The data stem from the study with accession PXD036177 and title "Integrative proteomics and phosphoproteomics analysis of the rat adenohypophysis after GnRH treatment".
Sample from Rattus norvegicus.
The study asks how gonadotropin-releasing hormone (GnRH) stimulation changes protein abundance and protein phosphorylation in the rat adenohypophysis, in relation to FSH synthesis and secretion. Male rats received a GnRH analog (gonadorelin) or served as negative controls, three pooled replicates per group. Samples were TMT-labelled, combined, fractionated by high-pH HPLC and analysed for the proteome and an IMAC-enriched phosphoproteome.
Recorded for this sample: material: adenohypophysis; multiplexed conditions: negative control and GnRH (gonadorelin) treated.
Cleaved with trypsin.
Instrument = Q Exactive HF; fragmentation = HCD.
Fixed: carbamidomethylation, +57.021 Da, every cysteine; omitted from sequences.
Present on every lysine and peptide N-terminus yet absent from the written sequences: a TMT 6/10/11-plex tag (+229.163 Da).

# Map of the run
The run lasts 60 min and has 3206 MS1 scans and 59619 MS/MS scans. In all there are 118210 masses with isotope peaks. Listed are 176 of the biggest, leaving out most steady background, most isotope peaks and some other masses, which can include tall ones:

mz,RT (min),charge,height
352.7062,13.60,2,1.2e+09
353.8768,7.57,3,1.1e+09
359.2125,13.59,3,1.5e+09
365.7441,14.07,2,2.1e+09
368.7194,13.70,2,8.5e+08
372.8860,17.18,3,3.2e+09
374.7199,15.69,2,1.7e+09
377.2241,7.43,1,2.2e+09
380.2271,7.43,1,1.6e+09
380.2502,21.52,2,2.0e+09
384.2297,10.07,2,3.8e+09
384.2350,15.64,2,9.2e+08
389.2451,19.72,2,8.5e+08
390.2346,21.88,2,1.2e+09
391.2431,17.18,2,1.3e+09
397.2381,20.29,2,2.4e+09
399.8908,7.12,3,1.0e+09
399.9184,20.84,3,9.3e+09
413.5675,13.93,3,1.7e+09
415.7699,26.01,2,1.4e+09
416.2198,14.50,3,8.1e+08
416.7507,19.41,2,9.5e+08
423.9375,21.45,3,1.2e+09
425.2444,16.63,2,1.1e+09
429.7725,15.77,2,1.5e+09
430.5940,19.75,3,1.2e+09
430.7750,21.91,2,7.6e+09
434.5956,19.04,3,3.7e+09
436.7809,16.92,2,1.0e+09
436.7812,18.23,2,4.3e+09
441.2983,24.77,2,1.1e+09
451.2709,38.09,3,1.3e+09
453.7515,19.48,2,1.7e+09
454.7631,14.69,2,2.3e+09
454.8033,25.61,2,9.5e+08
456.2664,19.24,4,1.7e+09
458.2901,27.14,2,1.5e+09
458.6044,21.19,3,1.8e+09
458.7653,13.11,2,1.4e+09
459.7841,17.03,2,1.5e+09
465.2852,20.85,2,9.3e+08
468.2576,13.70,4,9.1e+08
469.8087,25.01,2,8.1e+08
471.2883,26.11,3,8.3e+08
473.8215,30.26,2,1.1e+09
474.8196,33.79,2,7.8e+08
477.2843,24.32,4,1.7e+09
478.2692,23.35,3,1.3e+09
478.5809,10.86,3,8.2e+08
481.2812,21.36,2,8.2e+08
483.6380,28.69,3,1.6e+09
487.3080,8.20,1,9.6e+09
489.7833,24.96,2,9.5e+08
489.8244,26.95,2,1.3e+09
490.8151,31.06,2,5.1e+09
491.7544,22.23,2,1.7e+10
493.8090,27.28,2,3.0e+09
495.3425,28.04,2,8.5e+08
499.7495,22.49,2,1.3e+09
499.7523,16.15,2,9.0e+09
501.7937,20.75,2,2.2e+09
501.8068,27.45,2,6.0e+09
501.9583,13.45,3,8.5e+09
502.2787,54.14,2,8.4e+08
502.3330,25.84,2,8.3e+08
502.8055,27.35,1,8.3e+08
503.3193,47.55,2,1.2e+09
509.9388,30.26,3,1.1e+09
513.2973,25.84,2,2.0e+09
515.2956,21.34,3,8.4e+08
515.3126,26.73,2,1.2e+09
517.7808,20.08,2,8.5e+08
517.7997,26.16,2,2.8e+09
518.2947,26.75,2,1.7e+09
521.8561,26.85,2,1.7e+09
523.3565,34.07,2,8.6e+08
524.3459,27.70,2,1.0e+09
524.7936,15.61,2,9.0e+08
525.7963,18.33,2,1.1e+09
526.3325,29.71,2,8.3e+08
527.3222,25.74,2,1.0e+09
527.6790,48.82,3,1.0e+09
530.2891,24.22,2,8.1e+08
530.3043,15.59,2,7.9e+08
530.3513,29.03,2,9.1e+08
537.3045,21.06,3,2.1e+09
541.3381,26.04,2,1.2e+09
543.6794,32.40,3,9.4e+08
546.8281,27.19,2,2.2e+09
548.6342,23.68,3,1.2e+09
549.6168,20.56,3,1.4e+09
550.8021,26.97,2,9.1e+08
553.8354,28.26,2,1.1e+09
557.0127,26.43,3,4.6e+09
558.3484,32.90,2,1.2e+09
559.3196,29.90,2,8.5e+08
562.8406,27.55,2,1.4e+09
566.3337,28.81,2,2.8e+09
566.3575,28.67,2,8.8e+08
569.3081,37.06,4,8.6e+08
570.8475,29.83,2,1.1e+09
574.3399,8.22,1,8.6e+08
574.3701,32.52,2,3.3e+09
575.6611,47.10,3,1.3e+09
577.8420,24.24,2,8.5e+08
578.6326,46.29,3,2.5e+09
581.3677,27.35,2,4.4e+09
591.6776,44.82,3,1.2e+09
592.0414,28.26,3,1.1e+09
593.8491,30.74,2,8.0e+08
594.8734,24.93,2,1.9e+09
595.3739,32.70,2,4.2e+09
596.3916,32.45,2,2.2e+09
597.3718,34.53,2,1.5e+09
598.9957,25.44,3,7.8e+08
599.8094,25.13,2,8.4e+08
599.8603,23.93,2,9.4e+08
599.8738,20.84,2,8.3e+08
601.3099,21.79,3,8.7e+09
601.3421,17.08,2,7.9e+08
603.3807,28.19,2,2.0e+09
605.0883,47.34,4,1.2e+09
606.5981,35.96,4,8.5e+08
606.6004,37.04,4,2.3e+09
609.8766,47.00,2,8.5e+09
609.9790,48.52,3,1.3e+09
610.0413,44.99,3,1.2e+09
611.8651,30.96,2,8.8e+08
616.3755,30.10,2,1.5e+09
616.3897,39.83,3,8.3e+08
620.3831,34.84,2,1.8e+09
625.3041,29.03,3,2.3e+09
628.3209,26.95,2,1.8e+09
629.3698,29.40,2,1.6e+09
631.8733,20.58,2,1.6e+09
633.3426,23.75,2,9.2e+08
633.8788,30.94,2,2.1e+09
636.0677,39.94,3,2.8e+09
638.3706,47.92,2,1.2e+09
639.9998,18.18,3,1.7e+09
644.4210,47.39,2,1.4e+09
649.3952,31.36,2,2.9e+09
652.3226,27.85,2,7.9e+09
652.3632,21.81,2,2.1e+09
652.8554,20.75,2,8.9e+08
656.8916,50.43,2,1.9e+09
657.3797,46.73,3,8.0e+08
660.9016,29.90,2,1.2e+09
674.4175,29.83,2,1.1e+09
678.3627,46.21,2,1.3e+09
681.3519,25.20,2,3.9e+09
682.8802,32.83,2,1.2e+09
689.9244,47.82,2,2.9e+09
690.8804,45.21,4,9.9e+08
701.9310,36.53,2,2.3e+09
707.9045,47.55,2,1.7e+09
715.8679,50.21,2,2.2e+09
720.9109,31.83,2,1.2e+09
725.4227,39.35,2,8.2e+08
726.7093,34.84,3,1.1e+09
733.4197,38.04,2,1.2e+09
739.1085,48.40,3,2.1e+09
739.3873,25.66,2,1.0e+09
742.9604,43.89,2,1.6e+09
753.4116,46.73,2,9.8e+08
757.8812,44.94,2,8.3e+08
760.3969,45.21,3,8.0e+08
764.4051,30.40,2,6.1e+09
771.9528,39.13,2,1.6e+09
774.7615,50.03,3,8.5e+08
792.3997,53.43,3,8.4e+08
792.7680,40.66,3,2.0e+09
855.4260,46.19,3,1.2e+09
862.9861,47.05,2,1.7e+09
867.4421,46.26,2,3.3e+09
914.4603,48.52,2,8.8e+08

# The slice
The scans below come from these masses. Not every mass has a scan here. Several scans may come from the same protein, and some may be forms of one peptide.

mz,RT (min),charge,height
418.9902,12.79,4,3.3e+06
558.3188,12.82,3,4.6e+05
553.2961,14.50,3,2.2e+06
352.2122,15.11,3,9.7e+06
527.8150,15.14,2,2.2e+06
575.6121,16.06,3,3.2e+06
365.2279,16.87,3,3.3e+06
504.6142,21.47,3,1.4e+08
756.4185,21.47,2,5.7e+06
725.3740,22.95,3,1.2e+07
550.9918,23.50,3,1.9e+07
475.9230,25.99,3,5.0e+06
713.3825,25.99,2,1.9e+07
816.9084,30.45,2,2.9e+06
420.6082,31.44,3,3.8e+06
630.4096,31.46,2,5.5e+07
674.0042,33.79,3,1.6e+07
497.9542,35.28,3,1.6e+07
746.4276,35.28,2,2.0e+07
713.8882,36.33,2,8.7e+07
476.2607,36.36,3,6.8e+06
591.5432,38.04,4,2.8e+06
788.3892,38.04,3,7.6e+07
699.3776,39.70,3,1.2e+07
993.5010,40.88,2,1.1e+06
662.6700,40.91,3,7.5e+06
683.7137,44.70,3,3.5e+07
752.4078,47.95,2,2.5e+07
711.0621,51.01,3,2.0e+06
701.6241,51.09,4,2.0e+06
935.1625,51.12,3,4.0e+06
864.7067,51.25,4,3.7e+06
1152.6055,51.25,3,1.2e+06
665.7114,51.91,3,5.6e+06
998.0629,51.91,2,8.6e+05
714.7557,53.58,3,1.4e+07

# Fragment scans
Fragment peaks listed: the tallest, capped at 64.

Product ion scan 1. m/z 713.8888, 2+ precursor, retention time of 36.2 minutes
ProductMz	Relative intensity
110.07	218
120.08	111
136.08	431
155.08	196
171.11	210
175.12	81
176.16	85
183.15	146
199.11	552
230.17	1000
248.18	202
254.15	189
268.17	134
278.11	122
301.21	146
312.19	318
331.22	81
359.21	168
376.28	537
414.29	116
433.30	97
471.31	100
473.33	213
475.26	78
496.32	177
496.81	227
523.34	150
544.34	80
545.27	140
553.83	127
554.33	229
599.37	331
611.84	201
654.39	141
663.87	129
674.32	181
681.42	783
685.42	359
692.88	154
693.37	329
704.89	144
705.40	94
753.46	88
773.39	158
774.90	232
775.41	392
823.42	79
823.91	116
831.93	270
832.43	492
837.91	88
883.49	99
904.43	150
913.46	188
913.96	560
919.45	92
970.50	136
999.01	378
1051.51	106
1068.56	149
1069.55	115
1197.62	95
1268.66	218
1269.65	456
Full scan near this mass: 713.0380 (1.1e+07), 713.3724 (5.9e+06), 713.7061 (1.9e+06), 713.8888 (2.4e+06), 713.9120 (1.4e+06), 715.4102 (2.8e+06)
Proposed peptides: {"EGEEVMFK": 0.99}
Peak identities: y1 +K 376.28, y2 +F 523.34, y3 +M 654.39, y4 +V 753.46, y7 +GEE 1068.56, b1 +E 359.21, b3 +GE 545.27, b4 +E 674.32, b5 +V 773.39, b6 +M 904.43, b7 +F 1051.51, a1 331.22, precursor-H2O++ 704.89, Imm-F 120.08, whole tag 230.17

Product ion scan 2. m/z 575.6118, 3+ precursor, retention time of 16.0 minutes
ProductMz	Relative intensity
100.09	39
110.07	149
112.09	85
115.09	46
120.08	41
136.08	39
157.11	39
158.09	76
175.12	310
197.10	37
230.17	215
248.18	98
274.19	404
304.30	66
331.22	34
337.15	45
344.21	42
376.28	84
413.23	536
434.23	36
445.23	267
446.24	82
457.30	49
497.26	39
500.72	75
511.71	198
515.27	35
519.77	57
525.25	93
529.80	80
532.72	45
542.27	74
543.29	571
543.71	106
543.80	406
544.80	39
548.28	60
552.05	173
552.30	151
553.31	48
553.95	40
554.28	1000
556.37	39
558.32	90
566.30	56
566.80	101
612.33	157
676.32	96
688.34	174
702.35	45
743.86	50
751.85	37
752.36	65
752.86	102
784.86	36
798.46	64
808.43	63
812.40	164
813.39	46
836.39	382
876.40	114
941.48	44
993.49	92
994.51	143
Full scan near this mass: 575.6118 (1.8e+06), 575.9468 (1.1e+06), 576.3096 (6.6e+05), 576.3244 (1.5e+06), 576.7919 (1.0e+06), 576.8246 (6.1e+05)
Proposed peptides: {"TDSTSDGRPAWM[Oxidation]R": 0.95}
Peak identities: y1 +R 175.12, y5 676.32, y7++ +GR 445.23, b1 +T 331.22, b2 +D 446.24, b6 836.39, b8++ +GR 525.25, b11++ +PAW 702.35, y1-H2O 157.11, y1-NH3 158.09, y5-CH4SO 612.33, y7-CH4SO++ 413.23, b3-H2O 515.27, precursor-CH4SO+++ 554.28, Imm-R-NH3 112.09, whole tag 230.17

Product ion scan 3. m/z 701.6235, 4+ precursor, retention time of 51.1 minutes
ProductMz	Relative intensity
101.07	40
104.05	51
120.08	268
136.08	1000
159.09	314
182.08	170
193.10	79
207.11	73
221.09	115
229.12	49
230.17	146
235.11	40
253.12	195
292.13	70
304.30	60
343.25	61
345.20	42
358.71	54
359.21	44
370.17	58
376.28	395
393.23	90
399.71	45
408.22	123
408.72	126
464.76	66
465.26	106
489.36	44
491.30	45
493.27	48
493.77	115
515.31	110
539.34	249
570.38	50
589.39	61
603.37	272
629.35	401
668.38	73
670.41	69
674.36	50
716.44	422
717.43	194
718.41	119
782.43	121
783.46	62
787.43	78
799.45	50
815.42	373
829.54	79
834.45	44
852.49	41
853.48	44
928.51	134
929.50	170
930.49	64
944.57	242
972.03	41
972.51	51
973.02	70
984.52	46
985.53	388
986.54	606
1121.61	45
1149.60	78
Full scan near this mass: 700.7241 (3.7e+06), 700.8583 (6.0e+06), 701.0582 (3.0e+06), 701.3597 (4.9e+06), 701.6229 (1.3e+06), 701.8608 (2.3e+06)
Proposed peptides: {"YPLIIDPSGQATEFIM[Oxidation]NEYK": 0.90}
Peak identities: y1 +K 376.28, y2 +Y 539.34, y3 +E 668.38, y4 +N 782.43, b1 +Y 393.23, b3 +PL 603.37, b5 +II 829.54, b6 +D 944.57, internal PSGQ 370.17, Imm-Q 101.07, Imm-M 104.05, Imm-F 120.08, Imm-Y 136.08, whole tag 230.17

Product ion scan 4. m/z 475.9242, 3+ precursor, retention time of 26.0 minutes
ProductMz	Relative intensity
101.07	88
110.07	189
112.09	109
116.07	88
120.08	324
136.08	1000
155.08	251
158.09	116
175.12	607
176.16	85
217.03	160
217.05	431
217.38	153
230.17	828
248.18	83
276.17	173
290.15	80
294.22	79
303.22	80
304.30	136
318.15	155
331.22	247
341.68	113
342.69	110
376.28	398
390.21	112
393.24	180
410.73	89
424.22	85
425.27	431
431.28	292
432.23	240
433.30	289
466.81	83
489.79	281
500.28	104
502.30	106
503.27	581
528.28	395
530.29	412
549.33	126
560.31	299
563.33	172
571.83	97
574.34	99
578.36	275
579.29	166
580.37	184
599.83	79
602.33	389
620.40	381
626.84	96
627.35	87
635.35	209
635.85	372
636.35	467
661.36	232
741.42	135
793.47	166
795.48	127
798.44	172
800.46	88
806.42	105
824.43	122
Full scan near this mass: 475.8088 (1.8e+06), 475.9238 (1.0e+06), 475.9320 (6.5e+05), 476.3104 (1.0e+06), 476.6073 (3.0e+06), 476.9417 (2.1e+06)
Proposed peptides: {"SDAVYTGLNTR": 0.99}
Peak identities: y1 +R 175.12, y2 +T 276.17, y3 +N 390.21, y5 +GL 560.31, y6 +T 661.36, y7 +Y 824.43, b2 +SD 432.23, b3 +A 503.27, b4 +V 602.33, y1-NH3 158.09, y7-H2O 806.42, a4 574.34, Imm-R-NH3 112.09, Imm-Y 136.08, whole tag 230.17

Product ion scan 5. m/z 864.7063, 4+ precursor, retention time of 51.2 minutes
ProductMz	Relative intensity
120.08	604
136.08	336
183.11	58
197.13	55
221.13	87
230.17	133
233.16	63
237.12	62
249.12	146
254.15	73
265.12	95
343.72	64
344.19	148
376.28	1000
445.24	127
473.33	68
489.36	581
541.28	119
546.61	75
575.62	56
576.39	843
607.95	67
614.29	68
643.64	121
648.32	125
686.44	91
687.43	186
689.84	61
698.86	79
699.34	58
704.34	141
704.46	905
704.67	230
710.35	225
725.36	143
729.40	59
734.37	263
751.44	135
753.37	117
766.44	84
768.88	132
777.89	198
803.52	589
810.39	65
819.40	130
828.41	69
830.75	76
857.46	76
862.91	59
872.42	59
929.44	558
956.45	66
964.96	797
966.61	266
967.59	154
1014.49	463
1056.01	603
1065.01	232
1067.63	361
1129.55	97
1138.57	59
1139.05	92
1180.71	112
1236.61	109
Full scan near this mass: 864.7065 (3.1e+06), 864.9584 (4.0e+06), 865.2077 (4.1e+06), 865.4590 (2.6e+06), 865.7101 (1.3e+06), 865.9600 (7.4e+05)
Proposed peptides: {"QELEQHSVDTASTSDAVTFITYVQSLK": 0.99}
Peak identities: y1 +K 376.28, y2 +L 489.36, y3 +S 576.39, y4 +Q 704.46, y5 +V 803.52, y7 +TY 1067.63, y8 +I 1180.71, b4 729.40, b5 +Q 857.46, b7++ +HS 541.28, b9++ +VD 648.32, b10++ +T 698.86, b11++ +A 734.37, b12++ +S 777.89, b13++ +T 828.41, b15++ +SD 929.44, b16++ +A 964.96, b17++ +V 1014.49, b18++ +T 1065.01, y4-H2O 686.44, y4-NH3 687.43, y4-H2O++ 343.72, b10-H2O++ 689.84, b11-H2O++ 725.36, b12-H2O++ 768.88, b13-H2O++ 819.40, b14-H2O++ 862.91, b16-NH3++ 956.45, b18-H2O++ 1056.01, b19-H2O++ 1129.55, b21-H2O++ 1236.61, internal TF-CO 221.13, internal TY-CO 237.12, internal TF 249.12, internal TY 265.12, Imm-F 120.08, Imm-Y 136.08, whole tag 230.17

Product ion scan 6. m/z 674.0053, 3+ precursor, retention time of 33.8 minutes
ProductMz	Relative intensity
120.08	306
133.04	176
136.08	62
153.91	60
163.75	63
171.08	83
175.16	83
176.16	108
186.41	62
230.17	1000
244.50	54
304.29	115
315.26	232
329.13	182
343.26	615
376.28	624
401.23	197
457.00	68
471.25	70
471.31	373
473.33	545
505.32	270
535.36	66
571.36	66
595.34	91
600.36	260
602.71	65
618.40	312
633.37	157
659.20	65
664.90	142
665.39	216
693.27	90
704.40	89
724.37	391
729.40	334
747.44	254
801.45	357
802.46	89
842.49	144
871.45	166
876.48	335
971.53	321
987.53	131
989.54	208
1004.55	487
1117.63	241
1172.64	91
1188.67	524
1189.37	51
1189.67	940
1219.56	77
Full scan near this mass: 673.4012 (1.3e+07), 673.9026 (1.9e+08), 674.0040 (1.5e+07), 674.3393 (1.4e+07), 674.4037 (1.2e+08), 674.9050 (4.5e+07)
Proposed peptides: {"YTTEFCSTPACPK": 0.99}
Peak identities: y1 +K 376.28, y2 +P 473.33, y3 +C 633.37, y4 +A 704.40, y5 +P 801.45, y5++ 401.23, y7 +ST 989.54, b3 +YTT 595.34, b4 +E 724.37, b5 +F 871.45, b8 +CST 1219.56, y7-H2O 971.53, internal PAC 329.13, Imm-F 120.08, Imm-C(cam) 133.04, Imm-Y 136.08, whole tag 230.17

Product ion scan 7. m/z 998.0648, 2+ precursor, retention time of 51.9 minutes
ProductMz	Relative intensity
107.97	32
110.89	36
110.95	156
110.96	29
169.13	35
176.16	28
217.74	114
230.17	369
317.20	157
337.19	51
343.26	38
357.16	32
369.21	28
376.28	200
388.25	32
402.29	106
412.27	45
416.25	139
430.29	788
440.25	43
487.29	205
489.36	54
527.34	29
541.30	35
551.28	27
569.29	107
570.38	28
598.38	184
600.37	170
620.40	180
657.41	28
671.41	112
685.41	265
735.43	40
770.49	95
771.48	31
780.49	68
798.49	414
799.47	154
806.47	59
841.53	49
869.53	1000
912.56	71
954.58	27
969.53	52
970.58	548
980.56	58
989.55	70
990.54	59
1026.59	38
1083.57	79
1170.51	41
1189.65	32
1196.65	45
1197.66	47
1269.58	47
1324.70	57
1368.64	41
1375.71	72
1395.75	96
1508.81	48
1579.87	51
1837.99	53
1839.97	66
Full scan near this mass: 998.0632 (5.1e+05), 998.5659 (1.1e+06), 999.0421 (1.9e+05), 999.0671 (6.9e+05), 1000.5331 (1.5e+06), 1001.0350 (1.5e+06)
Proposed peptides: {"WAIAQLNYADMLK": 0.99}
Peak identities: y1 +K 376.28, y2 +L 489.36, y3 +M 620.40, y4 +D 735.43, y5 +A 806.47, y6 +Y 969.53, y7 +N 1083.57, y8 +L 1196.65, y9 +Q 1324.70, y10 +A 1395.75, y12 +AI 1579.87, b1 +W 416.25, b2 +A 487.29, b3 +I 600.37, b4 +A 671.41, b5 +Q 799.47, b6 +L 912.56, b7 +N 1026.59, b8 +Y 1189.65, b10 +AD 1375.71, a1 388.25, precursor-NH3++ 989.55, whole tag 230.17, y8 iso1 1197.66

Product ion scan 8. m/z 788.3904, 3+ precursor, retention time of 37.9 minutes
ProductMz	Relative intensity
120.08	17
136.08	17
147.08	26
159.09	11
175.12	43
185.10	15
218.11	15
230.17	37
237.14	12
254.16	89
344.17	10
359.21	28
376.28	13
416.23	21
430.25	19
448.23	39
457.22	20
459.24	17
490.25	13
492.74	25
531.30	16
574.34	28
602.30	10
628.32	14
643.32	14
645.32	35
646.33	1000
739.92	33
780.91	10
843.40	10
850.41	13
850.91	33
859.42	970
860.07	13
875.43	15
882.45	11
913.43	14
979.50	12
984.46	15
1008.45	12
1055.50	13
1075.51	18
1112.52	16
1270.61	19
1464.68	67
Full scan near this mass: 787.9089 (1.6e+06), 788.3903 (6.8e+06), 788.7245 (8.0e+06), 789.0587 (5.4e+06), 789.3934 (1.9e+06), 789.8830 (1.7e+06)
Proposed peptides: {"EATDPRPYEAENAIESWR": 0.99}
Peak identities: y1 +R 175.12, y3 +SW 448.23, y7 875.43, y9 +AE 1075.51, y12 +PYE 1464.68, y14++ +PR 859.42, b1 +E 359.21, b2 +A 430.25, b3 +T 531.30, b4 +D 646.33, y2-NH3 344.17, y14-H2O++ 850.41, y14-NH3++ 850.91, b4-H2O 628.32, b6-NH3 882.45, b7-NH3 979.50, b7-NH3++ 490.25, internal PR 254.16, internal PRPYE 643.32, Imm-Y 136.08, Imm-W 159.09, whole tag 230.17

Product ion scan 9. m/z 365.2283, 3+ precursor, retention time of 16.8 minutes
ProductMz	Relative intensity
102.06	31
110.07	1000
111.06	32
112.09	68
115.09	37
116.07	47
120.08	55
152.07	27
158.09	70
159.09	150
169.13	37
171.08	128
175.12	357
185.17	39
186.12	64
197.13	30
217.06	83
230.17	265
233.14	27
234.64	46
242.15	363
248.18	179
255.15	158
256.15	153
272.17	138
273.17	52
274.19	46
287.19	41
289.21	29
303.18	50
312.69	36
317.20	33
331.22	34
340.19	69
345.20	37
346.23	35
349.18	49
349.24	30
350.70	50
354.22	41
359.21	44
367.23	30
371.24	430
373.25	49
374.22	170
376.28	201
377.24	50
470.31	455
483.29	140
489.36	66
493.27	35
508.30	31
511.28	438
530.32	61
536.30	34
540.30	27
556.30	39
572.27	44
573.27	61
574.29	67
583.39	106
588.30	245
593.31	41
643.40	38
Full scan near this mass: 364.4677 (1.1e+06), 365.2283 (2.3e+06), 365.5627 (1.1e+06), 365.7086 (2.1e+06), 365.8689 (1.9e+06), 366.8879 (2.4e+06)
Proposed peptides: {"SHGIVVPR": 0.45}
Peak identities: y1 +R 175.12, y2 +P 272.17, y3 +V 371.24, y3++ 186.12, y4 +V 470.31, y5 +I 583.39, b1 +S 317.20, b3 +HG 511.28, b3++ 256.15, b4++ +I 312.69, y1-NH3 158.09, y2-NH3 255.15, y3-NH3 354.22, b3-H2O 493.27, a1 289.21, a3 483.29, internal VP-CO 169.13, internal VP 197.13, Imm-H 110.07, Imm-R-NH3 112.09, whole tag 230.17

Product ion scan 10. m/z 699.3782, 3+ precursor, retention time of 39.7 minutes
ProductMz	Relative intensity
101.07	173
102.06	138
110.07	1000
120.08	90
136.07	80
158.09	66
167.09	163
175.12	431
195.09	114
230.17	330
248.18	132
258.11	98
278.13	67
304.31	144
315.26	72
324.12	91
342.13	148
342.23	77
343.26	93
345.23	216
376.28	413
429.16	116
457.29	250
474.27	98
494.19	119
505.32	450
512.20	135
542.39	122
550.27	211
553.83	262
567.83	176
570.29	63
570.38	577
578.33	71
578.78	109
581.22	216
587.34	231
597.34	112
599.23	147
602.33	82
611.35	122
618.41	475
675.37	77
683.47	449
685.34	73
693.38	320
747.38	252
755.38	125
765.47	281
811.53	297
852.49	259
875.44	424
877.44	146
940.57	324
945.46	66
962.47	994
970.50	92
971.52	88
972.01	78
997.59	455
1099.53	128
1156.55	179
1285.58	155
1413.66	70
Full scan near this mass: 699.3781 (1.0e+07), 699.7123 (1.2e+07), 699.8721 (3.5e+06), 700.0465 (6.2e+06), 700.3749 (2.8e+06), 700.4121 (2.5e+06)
Proposed peptides: {"LNILQEGHSQCLEAVR": 0.99}
Peak identities: y1 +R 175.12, y3 +AV 345.23, y4 +E 474.27, y6 +CL 747.38, y7 +Q 875.44, y8 +S 962.47, y9 +H 1099.53, y9++ 550.27, y10 +G 1156.55, y10++ 578.78, y11 +E 1285.58, y12 +Q 1413.66, y15++ +NIL 877.44, b1 +L 343.26, b2 +N 457.29, b3 +I 570.38, b4 +L 683.47, b5 +Q 811.53, b6 +E 940.57, b7 +G 997.59, b8++ +H 567.83, b9++ +S 611.35, b10++ +Q 675.37, b11++ +C 755.38, y1-NH3 158.09, y8-NH3 945.46, b9-H2O++ 602.33, a1 315.26, a3 542.39, precursor-H2O+++ 693.38, internal GH-CO 167.09, internal GH 195.09, internal QE 258.11, Imm-Q 101.07, Imm-E 102.06, Imm-H 110.07, whole tag 230.17

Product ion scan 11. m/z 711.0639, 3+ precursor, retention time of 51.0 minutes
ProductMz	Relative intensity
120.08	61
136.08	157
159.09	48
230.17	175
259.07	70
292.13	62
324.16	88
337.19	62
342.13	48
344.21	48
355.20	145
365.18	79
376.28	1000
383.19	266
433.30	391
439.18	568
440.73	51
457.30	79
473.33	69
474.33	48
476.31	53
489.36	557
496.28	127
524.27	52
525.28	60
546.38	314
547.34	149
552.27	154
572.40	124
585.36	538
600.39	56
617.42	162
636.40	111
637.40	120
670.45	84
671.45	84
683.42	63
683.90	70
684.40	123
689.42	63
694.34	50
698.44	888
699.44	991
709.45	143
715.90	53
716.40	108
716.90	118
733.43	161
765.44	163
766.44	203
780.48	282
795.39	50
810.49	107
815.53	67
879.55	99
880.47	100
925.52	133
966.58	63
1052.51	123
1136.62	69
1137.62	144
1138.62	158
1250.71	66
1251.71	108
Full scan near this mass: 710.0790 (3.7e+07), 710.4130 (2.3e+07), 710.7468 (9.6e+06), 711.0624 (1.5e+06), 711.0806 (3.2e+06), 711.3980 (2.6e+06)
Proposed peptides: {"FVAWM[Oxidation]N[Deamidated]GLSVYQIK": 0.98}
Peak identities: y1 +K 376.28, y2 +I 489.36, y3 +Q 617.42, y4 +Y 780.48, y5 +V 879.55, y6 +S 966.58, y9 +N[Deamidated]GL 1251.71, b2 +FV 476.31, b3 +A 547.34, b4 +W 733.43, b5 +M[Oxidation] 880.47, b7 +N[Deamidated]G 1052.51, y3-NH3 600.39, Imm-F 120.08, Imm-Y 136.08, Imm-W 159.09, whole tag 230.17

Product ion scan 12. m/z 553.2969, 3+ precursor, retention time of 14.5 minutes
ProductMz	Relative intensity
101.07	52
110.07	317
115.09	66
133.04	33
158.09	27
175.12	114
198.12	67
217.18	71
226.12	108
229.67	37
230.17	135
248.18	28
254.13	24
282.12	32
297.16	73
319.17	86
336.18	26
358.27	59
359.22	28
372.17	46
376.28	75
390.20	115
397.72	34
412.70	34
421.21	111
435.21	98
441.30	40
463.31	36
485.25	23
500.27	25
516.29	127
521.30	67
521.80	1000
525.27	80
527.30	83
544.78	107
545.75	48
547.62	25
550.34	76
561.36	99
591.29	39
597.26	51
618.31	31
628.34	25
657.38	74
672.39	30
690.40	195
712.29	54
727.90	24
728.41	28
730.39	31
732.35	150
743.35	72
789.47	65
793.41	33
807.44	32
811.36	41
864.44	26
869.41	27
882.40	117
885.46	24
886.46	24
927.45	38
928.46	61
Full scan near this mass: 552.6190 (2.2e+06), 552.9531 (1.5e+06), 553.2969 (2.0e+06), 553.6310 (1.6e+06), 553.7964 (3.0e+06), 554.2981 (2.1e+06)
Proposed peptides: {"GW[Oxidation]ENHVEGQK": 0.70}
Peak identities: y1 +K 376.28, y3 +GQ 561.36, y4 +E 690.40, y5 +V 789.47, b3 +GW[Oxidation]E 618.31, b4 +N 732.35, b5 +H 869.41, b5++ 435.21, y1-H2O 358.27, y4-H2O 672.39, precursor-NH3+++ 547.62, Imm-Q 101.07, Imm-H 110.07, whole tag 230.17

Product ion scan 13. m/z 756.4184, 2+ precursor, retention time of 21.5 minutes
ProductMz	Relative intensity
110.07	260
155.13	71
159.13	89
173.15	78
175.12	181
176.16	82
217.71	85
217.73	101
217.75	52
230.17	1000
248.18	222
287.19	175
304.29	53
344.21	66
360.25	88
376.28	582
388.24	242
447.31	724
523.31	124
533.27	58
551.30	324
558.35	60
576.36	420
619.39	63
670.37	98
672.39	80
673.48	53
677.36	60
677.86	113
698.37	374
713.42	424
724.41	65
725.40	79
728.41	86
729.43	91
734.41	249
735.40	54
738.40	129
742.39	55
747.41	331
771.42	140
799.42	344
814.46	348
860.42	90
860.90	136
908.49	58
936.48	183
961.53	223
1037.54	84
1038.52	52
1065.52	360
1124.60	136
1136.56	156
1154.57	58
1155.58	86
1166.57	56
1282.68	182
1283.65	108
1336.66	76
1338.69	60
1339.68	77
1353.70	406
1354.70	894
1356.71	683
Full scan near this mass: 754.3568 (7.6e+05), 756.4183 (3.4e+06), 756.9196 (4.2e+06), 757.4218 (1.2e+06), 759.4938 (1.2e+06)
Proposed peptides: {"GTYFTHEAK": 0.99}
Peak identities: y1 +K 376.28, y2 +A 447.31, y3 +E 576.36, y4 +H 713.42, y5 +T 814.46, y6 +F 961.53, y7 +Y 1124.60, b1 +G 287.19, b2 +T 388.24, b3 +Y 551.30, b4 +F 698.37, b5 +T 799.42, b6 +H 936.48, b7 +E 1065.52, b8 +A 1136.56, y3-H2O 558.35, a2 360.25, a3 523.31, a5 771.42, a6 908.49, precursor-H2O++ 747.41, Imm-H 110.07, whole tag 230.17

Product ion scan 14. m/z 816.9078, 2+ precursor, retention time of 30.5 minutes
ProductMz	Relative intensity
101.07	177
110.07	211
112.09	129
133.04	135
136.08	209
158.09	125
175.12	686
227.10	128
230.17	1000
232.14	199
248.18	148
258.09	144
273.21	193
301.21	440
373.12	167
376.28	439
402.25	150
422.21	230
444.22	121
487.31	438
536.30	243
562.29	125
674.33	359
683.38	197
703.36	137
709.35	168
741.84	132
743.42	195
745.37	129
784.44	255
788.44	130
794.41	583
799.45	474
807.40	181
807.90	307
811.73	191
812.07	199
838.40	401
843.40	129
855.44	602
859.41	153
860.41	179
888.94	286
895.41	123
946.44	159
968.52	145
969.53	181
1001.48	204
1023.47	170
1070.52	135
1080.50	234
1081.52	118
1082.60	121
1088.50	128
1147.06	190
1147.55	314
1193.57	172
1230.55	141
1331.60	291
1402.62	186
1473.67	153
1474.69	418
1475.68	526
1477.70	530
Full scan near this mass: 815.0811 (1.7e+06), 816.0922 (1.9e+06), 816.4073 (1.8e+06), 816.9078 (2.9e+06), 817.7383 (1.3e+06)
Proposed peptides: {"ATCFEGQGITYR isolated at M+1": 0.99}
Peak identities: y1 +R 175.12, y7 794.41, y9 +FE 1070.52, y10 +C 1230.55, y11 +T 1331.60, b1 +A 301.21, b2 +T 402.25, b3 +C 562.29, b4 +F 709.35, b5 +E 838.40, b6 +G 895.41, b7 +Q 1023.47, b8 +G 1080.50, b9 +I 1193.57, y1-NH3 158.09, y3-NH3 422.21, a1 273.21, precursor-H2O++ 807.40, precursor-NH3++ 807.90, Imm-Q 101.07, Imm-R-NH3 112.09, Imm-C(cam) 133.04, Imm-Y 136.08, whole tag 230.17

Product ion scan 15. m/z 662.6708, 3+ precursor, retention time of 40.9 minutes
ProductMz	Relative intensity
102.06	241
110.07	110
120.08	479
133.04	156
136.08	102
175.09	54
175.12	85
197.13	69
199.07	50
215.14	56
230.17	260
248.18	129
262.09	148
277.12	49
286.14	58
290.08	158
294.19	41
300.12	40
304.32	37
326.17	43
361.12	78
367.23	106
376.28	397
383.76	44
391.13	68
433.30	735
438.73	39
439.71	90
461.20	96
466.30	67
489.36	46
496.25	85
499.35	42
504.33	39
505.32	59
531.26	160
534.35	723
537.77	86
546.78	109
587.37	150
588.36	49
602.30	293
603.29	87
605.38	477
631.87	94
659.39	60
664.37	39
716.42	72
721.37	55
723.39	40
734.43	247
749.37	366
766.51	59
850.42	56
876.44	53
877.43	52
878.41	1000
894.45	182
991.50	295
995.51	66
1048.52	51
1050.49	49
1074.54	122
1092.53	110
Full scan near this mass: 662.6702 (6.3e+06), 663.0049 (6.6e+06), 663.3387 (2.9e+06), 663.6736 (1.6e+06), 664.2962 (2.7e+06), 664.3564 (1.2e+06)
Proposed peptides: {"EGDAFELTCEATGK": 0.99}
Peak identities: y1 +K 376.28, y2 +G 433.30, y3 +T 534.35, y4 +A 605.38, y5 +E 734.43, y6 +C 894.45, y7 +T 995.51, b3 +EGD 531.26, b4 +A 602.30, b5 +F 749.37, b6 +E 878.41, b7 +L 991.50, b8 +T 1092.53, y4-H2O 587.37, y4-NH3 588.36, y4-H2O++ 294.19, y5-H2O 716.42, y6-H2O 876.44, y6-NH3 877.43, y6-H2O++ 438.73, b8-H2O 1074.54, a5 721.37, a6 850.42, internal LT-H2O 197.13, internal LT 215.14, internal TC 262.09, internal FE 277.12, internal CE 290.08, internal CEA 361.12, internal TCE 391.13, Imm-E 102.06, Imm-F 120.08, Imm-C(cam) 133.04, whole tag 230.17

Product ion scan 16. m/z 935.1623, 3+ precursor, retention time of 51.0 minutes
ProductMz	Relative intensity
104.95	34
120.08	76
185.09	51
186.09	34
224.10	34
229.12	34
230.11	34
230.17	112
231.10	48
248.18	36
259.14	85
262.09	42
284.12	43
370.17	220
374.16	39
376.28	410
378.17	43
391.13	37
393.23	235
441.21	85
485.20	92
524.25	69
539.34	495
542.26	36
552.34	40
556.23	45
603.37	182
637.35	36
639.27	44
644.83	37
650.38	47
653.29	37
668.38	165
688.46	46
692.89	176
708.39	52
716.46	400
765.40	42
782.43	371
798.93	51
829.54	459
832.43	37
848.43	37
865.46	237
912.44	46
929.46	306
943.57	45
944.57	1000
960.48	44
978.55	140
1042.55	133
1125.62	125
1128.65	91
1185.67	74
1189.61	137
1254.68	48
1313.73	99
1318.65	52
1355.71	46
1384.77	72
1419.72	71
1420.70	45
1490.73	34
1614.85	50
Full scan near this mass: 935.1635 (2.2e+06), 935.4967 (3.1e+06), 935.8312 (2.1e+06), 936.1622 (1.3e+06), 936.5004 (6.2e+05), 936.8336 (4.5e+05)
Same neutral mass as scan 3, at another charge and at about the same time. Shared peaks include that scan's b1, b3, b5, b6, y1, y2, y3 and y4.
Proposed peptides: {"YPLIIDPSGQATEFIM[Oxidation]NEYK": 0.99}
Peak identities: y1 +K 376.28, y2 +Y 539.34, y3 +E 668.38, y4 +N 782.43, y5 +M[Oxidation] 929.46, y6 +I 1042.55, y7 +F 1189.61, y8 +E 1318.65, y10 +AT 1490.73, b1 +Y 393.23, b3 +PL 603.37, b4 +I 716.46, b5 +I 829.54, b6 +D 944.57, b8 +PS 1128.65, b9 +G 1185.67, b10 +Q 1313.73, b11 +A 1384.77, b13 +TE 1614.85, y3-H2O 650.38, y4-NH3 765.40, y5-CH4SO 865.46, y5-NH3 912.44, y6-CH4SO 978.55, y7-CH4SO 1125.62, y9-CH4SO 1355.71, a4 688.46, internal PS 185.09, internal GQ 186.09, internal ID 229.12, internal TE 231.10, internal M[Oxidation]N 262.09, internal PSGQ 370.17, internal TEF 378.17, internal M[Oxidation]NE 391.13, internal PSGQA 441.21, internal PSGQAT 542.26, internal PLIID 552.34, Imm-F 120.08, whole tag 230.17

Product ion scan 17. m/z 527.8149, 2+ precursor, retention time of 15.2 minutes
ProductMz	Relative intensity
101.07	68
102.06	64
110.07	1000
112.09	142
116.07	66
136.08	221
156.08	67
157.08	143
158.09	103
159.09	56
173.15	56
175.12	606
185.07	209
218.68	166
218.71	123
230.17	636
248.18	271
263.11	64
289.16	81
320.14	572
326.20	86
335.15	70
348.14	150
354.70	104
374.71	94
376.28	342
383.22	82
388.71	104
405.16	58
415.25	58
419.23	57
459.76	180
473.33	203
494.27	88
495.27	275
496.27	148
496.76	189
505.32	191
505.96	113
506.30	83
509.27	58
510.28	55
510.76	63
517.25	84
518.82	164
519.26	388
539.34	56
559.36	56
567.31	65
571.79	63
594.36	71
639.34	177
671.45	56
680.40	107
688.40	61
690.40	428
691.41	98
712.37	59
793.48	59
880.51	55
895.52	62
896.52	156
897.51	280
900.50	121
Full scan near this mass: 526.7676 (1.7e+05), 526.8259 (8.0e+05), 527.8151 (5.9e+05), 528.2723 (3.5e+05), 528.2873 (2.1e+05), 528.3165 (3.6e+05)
Proposed peptides: {"HEALLSR": 0.98}
Peak identities: y1 +R 175.12, y5 559.36, y6 +E 688.40, b2 +HE 496.27, b3 +A 567.31, b4 +L 680.40, b5 +L 793.48, b6 +S 880.51, y1-NH3 158.09, Imm-E 102.06, Imm-H 110.07, Imm-R-NH3 112.09, whole tag 230.17

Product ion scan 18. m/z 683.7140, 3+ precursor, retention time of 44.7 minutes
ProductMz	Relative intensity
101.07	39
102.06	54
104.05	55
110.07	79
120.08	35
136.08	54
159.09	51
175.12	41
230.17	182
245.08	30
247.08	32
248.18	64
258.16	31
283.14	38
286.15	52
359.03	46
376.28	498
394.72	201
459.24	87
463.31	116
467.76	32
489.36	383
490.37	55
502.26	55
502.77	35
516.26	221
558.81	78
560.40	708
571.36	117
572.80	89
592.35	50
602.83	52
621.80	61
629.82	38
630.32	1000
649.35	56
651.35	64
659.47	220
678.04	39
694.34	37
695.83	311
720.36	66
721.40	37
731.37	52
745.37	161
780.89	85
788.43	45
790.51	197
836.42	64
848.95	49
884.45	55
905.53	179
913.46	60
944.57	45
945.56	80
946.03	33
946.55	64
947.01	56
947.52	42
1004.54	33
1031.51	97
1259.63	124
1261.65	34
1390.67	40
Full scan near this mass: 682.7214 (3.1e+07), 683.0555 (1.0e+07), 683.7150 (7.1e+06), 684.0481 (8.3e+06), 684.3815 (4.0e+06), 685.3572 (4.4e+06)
Proposed peptides: {"RWTDENIDMVALK": 0.99}
Peak identities: y1 +K 376.28, y2 +L 489.36, y3 +A 560.40, y4 +V 659.47, y5 +M 790.51, y6 +D 905.53, b4 788.43, b4++ 394.72, b5++ +E 459.24, b6 +N 1031.51, b6++ 516.26, b7++ +I 572.80, b8 +D 1259.63, b8++ 630.32, b9 +M 1390.67, b9++ 695.83, b10++ +V 745.37, b11++ +A 780.89, b8-NH3++ 621.80, precursor-NH3+++ 678.04, internal DE 245.08, internal DM 247.08, Imm-E 102.06, Imm-M 104.05, Imm-W 159.09, whole tag 230.17

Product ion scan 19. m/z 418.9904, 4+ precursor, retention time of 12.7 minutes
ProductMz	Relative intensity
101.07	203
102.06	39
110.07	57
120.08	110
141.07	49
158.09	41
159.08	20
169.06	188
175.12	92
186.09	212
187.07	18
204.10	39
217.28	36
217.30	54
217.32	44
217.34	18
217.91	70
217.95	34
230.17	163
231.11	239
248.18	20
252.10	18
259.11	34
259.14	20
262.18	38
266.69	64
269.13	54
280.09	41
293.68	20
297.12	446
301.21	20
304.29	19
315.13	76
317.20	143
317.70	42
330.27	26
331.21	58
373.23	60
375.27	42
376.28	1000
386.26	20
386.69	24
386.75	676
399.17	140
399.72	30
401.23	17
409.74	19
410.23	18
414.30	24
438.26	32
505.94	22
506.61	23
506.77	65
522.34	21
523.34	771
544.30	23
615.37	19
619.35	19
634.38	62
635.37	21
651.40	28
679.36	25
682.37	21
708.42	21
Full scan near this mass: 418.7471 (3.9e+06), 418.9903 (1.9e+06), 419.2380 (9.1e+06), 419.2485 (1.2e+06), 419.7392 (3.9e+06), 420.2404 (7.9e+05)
Proposed peptides: {"AERPDVDEKR": 0.90}
Peak identities: y1 +R 175.12, y2++ +K 266.69, y3++ +E 331.21, y5++ +VD 438.26, y7++ +PD 544.30, b1 +A 301.21, b3++ +ER 293.68, b5++ +PD 399.72, b7++ +VD 506.77, y1-NH3 158.09, Imm-E 102.06, whole tag 230.17

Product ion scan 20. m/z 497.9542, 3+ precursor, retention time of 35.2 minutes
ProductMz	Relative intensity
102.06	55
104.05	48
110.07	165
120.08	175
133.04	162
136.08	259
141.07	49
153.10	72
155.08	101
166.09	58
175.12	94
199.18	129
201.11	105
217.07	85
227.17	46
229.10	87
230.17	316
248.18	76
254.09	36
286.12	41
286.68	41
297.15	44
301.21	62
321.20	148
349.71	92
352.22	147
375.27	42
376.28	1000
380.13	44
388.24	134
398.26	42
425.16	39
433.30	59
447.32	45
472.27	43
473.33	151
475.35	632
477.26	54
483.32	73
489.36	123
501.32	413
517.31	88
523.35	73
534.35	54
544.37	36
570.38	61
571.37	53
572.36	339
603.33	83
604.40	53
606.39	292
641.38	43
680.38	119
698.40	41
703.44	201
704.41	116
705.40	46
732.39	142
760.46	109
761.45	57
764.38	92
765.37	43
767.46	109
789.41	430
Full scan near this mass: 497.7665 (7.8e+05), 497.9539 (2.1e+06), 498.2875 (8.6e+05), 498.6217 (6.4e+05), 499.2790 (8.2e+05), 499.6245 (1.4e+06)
Proposed peptides: {"ASLACGPMVK": 0.99}
Peak identities: y1 +K 376.28, y2 +V 475.35, y3 +M 606.39, y4 +P 703.44, y4++ 352.22, y5 +G 760.46, b1 +A 301.21, b2 +S 388.24, b3 +L 501.32, b4 +A 572.36, b5 +C 732.39, b6 +G 789.41, a3 473.33, internal GP 155.08, internal PM-CO 201.11, internal PM 229.10, internal GPM 286.12, Imm-M 104.05, Imm-C(cam) 133.04, whole tag 230.17

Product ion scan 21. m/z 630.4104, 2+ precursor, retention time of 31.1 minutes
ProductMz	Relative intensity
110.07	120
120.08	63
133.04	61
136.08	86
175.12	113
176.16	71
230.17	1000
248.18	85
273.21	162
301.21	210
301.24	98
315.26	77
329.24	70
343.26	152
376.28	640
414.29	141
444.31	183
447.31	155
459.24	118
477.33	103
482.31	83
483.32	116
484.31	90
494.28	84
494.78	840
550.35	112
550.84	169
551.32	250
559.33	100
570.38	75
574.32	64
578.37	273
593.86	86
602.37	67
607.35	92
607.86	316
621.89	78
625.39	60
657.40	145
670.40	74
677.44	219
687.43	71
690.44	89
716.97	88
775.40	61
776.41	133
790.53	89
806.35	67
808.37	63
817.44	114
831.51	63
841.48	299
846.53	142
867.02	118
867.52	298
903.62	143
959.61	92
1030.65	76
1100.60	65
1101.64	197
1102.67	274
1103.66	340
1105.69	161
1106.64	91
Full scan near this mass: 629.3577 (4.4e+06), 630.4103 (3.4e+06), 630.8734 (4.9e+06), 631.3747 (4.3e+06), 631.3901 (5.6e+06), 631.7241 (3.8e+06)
Proposed peptides: {"AIQASLAK": 0.85, "ALQASALK": 0.10}
The fragments do not clearly separate these candidates.
Peak identities (top candidate): y1 +K 376.28, y2 +A 447.31, y6 846.53, y7 +I 959.61, b1 +A 301.21, b2 +I 414.29, b7-NH3 867.52, a1 273.21, whole tag 230.17

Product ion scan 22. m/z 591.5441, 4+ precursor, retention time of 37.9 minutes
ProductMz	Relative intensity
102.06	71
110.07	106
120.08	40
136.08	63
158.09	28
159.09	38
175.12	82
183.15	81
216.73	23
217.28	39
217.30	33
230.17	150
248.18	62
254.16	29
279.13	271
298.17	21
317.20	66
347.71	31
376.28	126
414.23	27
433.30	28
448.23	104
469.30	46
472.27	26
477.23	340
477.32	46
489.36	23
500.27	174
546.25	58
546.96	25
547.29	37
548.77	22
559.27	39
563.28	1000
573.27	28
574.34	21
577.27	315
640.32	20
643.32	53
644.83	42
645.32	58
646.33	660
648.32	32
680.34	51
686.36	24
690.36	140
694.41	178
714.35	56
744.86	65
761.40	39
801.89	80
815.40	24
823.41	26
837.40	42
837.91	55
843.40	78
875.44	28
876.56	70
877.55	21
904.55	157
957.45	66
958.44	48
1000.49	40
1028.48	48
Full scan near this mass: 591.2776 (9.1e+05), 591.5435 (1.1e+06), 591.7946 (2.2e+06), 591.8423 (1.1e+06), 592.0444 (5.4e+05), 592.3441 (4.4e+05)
Same neutral mass as scan 8, in a different charge state and at about the same time. The peaks in common include scan 8's b4, y1, y3 and y7.
Proposed peptides: {"EATDPRPYEAENAIESWR": 0.99}
Peak identities: y1 +R 175.12, y3 +SW 448.23, y4 +E 577.27, y5 +I 690.36, y6 +A 761.40, y7 +N 875.44, b4 646.33, b9++ 644.83, b10++ +A 680.34, b11++ +E 744.86, b12++ +N 801.89, b13++ +A 837.40, y1-NH3 158.09, y4-H2O 559.27, internal PRPYE 643.32, internal PRPYEA 714.35, Imm-E 102.06, Imm-Y 136.08, Imm-W 159.09, whole tag 230.17, b9++ iso1 645.32

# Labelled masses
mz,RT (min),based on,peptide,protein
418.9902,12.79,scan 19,AERPDVDEKR,Dync1h1
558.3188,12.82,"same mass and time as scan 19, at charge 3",AERPDVDEKR,Dync1h1
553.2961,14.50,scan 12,GW[Oxidation]ENHVEGQK (uncertain),"Dync1h1, if the peptide is right"
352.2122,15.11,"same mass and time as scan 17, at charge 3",HEALLSR,Abcb6
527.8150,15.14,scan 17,HEALLSR,Abcb6
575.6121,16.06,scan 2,TDSTSDGRPAWM[Oxidation]R,a variant or close relative of Dync1h1
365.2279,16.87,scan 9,SHGIVVPR (only a guess),-
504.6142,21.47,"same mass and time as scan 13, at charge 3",GTYFTHEAK,Cadm1
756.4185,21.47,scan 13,GTYFTHEAK,Cadm1
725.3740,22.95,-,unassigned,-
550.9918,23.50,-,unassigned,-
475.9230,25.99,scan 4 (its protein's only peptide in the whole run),SDAVYTGLNTR,Fcer1g (rests on one peptide)
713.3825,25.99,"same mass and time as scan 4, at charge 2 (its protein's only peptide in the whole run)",SDAVYTGLNTR,Fcer1g (rests on one peptide)
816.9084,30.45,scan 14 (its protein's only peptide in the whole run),ATCFEGQGITYR isolated at M+1,Plat (rests on one peptide)
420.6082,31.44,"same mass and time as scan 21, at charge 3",AIQASLAK,Abcb6
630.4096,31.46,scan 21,AIQASLAK,Abcb6
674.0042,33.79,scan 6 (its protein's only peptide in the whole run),YTTEFCSTPACPK,Plat (rests on one peptide)
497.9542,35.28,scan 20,ASLACGPMVK,Dync1h1
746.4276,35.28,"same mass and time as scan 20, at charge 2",ASLACGPMVK,Dync1h1
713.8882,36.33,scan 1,EGEEVMFK,Dync1h1
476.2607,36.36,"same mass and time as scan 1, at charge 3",EGEEVMFK,Dync1h1
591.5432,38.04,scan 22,EATDPRPYEAENAIESWR,Capza2
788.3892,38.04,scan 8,EATDPRPYEAENAIESWR,Capza2
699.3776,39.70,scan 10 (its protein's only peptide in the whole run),LNILQEGHSQCLEAVR,Ankrd54 (rests on one peptide)
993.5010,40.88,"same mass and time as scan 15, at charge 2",EGDAFELTCEATGK,Cadm1
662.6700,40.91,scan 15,EGDAFELTCEATGK,Cadm1
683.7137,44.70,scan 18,RWTDENIDMVALK,Dync1h1
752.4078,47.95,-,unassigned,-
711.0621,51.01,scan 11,FVAWM[Oxidation]N[Deamidated]GLSVYQIK,Dync1h1
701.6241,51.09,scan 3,YPLIIDPSGQATEFIM[Oxidation]NEYK,Dync1h1
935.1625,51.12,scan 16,YPLIIDPSGQATEFIM[Oxidation]NEYK,Dync1h1
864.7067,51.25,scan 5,QELEQHSVDTASTSDAVTFITYVQSLK,Dync1h1
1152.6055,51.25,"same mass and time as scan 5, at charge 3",QELEQHSVDTASTSDAVTFITYVQSLK,Dync1h1
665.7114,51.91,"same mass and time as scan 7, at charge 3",WAIAQLNYADMLK,Dync1h1
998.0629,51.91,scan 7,WAIAQLNYADMLK,Dync1h1
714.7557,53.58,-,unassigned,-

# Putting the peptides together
- Scans 1, 2, 3, 5, 7, 11, 16, 18, 19 and 20: 9 peptides of Cytoplasmic dynein 1 heavy chain 1 (Dync1h1, P38650) or of its close relatives. Scan 12 may belong here too.
- Scans 6 and 14: 2 peptides of Tissue-type plasminogen activator (Plat, P19637). These scans cover residues 122-133 and 195-207 of its 559 residues.
- Scans 13 and 15: 2 peptides of Cell adhesion molecule 1 (Cadm1, Q6AYP5). These scans cover residues 262-275 and 438-446 of its 476 residues.
- Scans 17 and 21: 2 peptides of ATP-binding cassette sub-family B member 6 (Abcb6, O70595). These scans cover residues 764-771 and 808-814 of its 836 residues.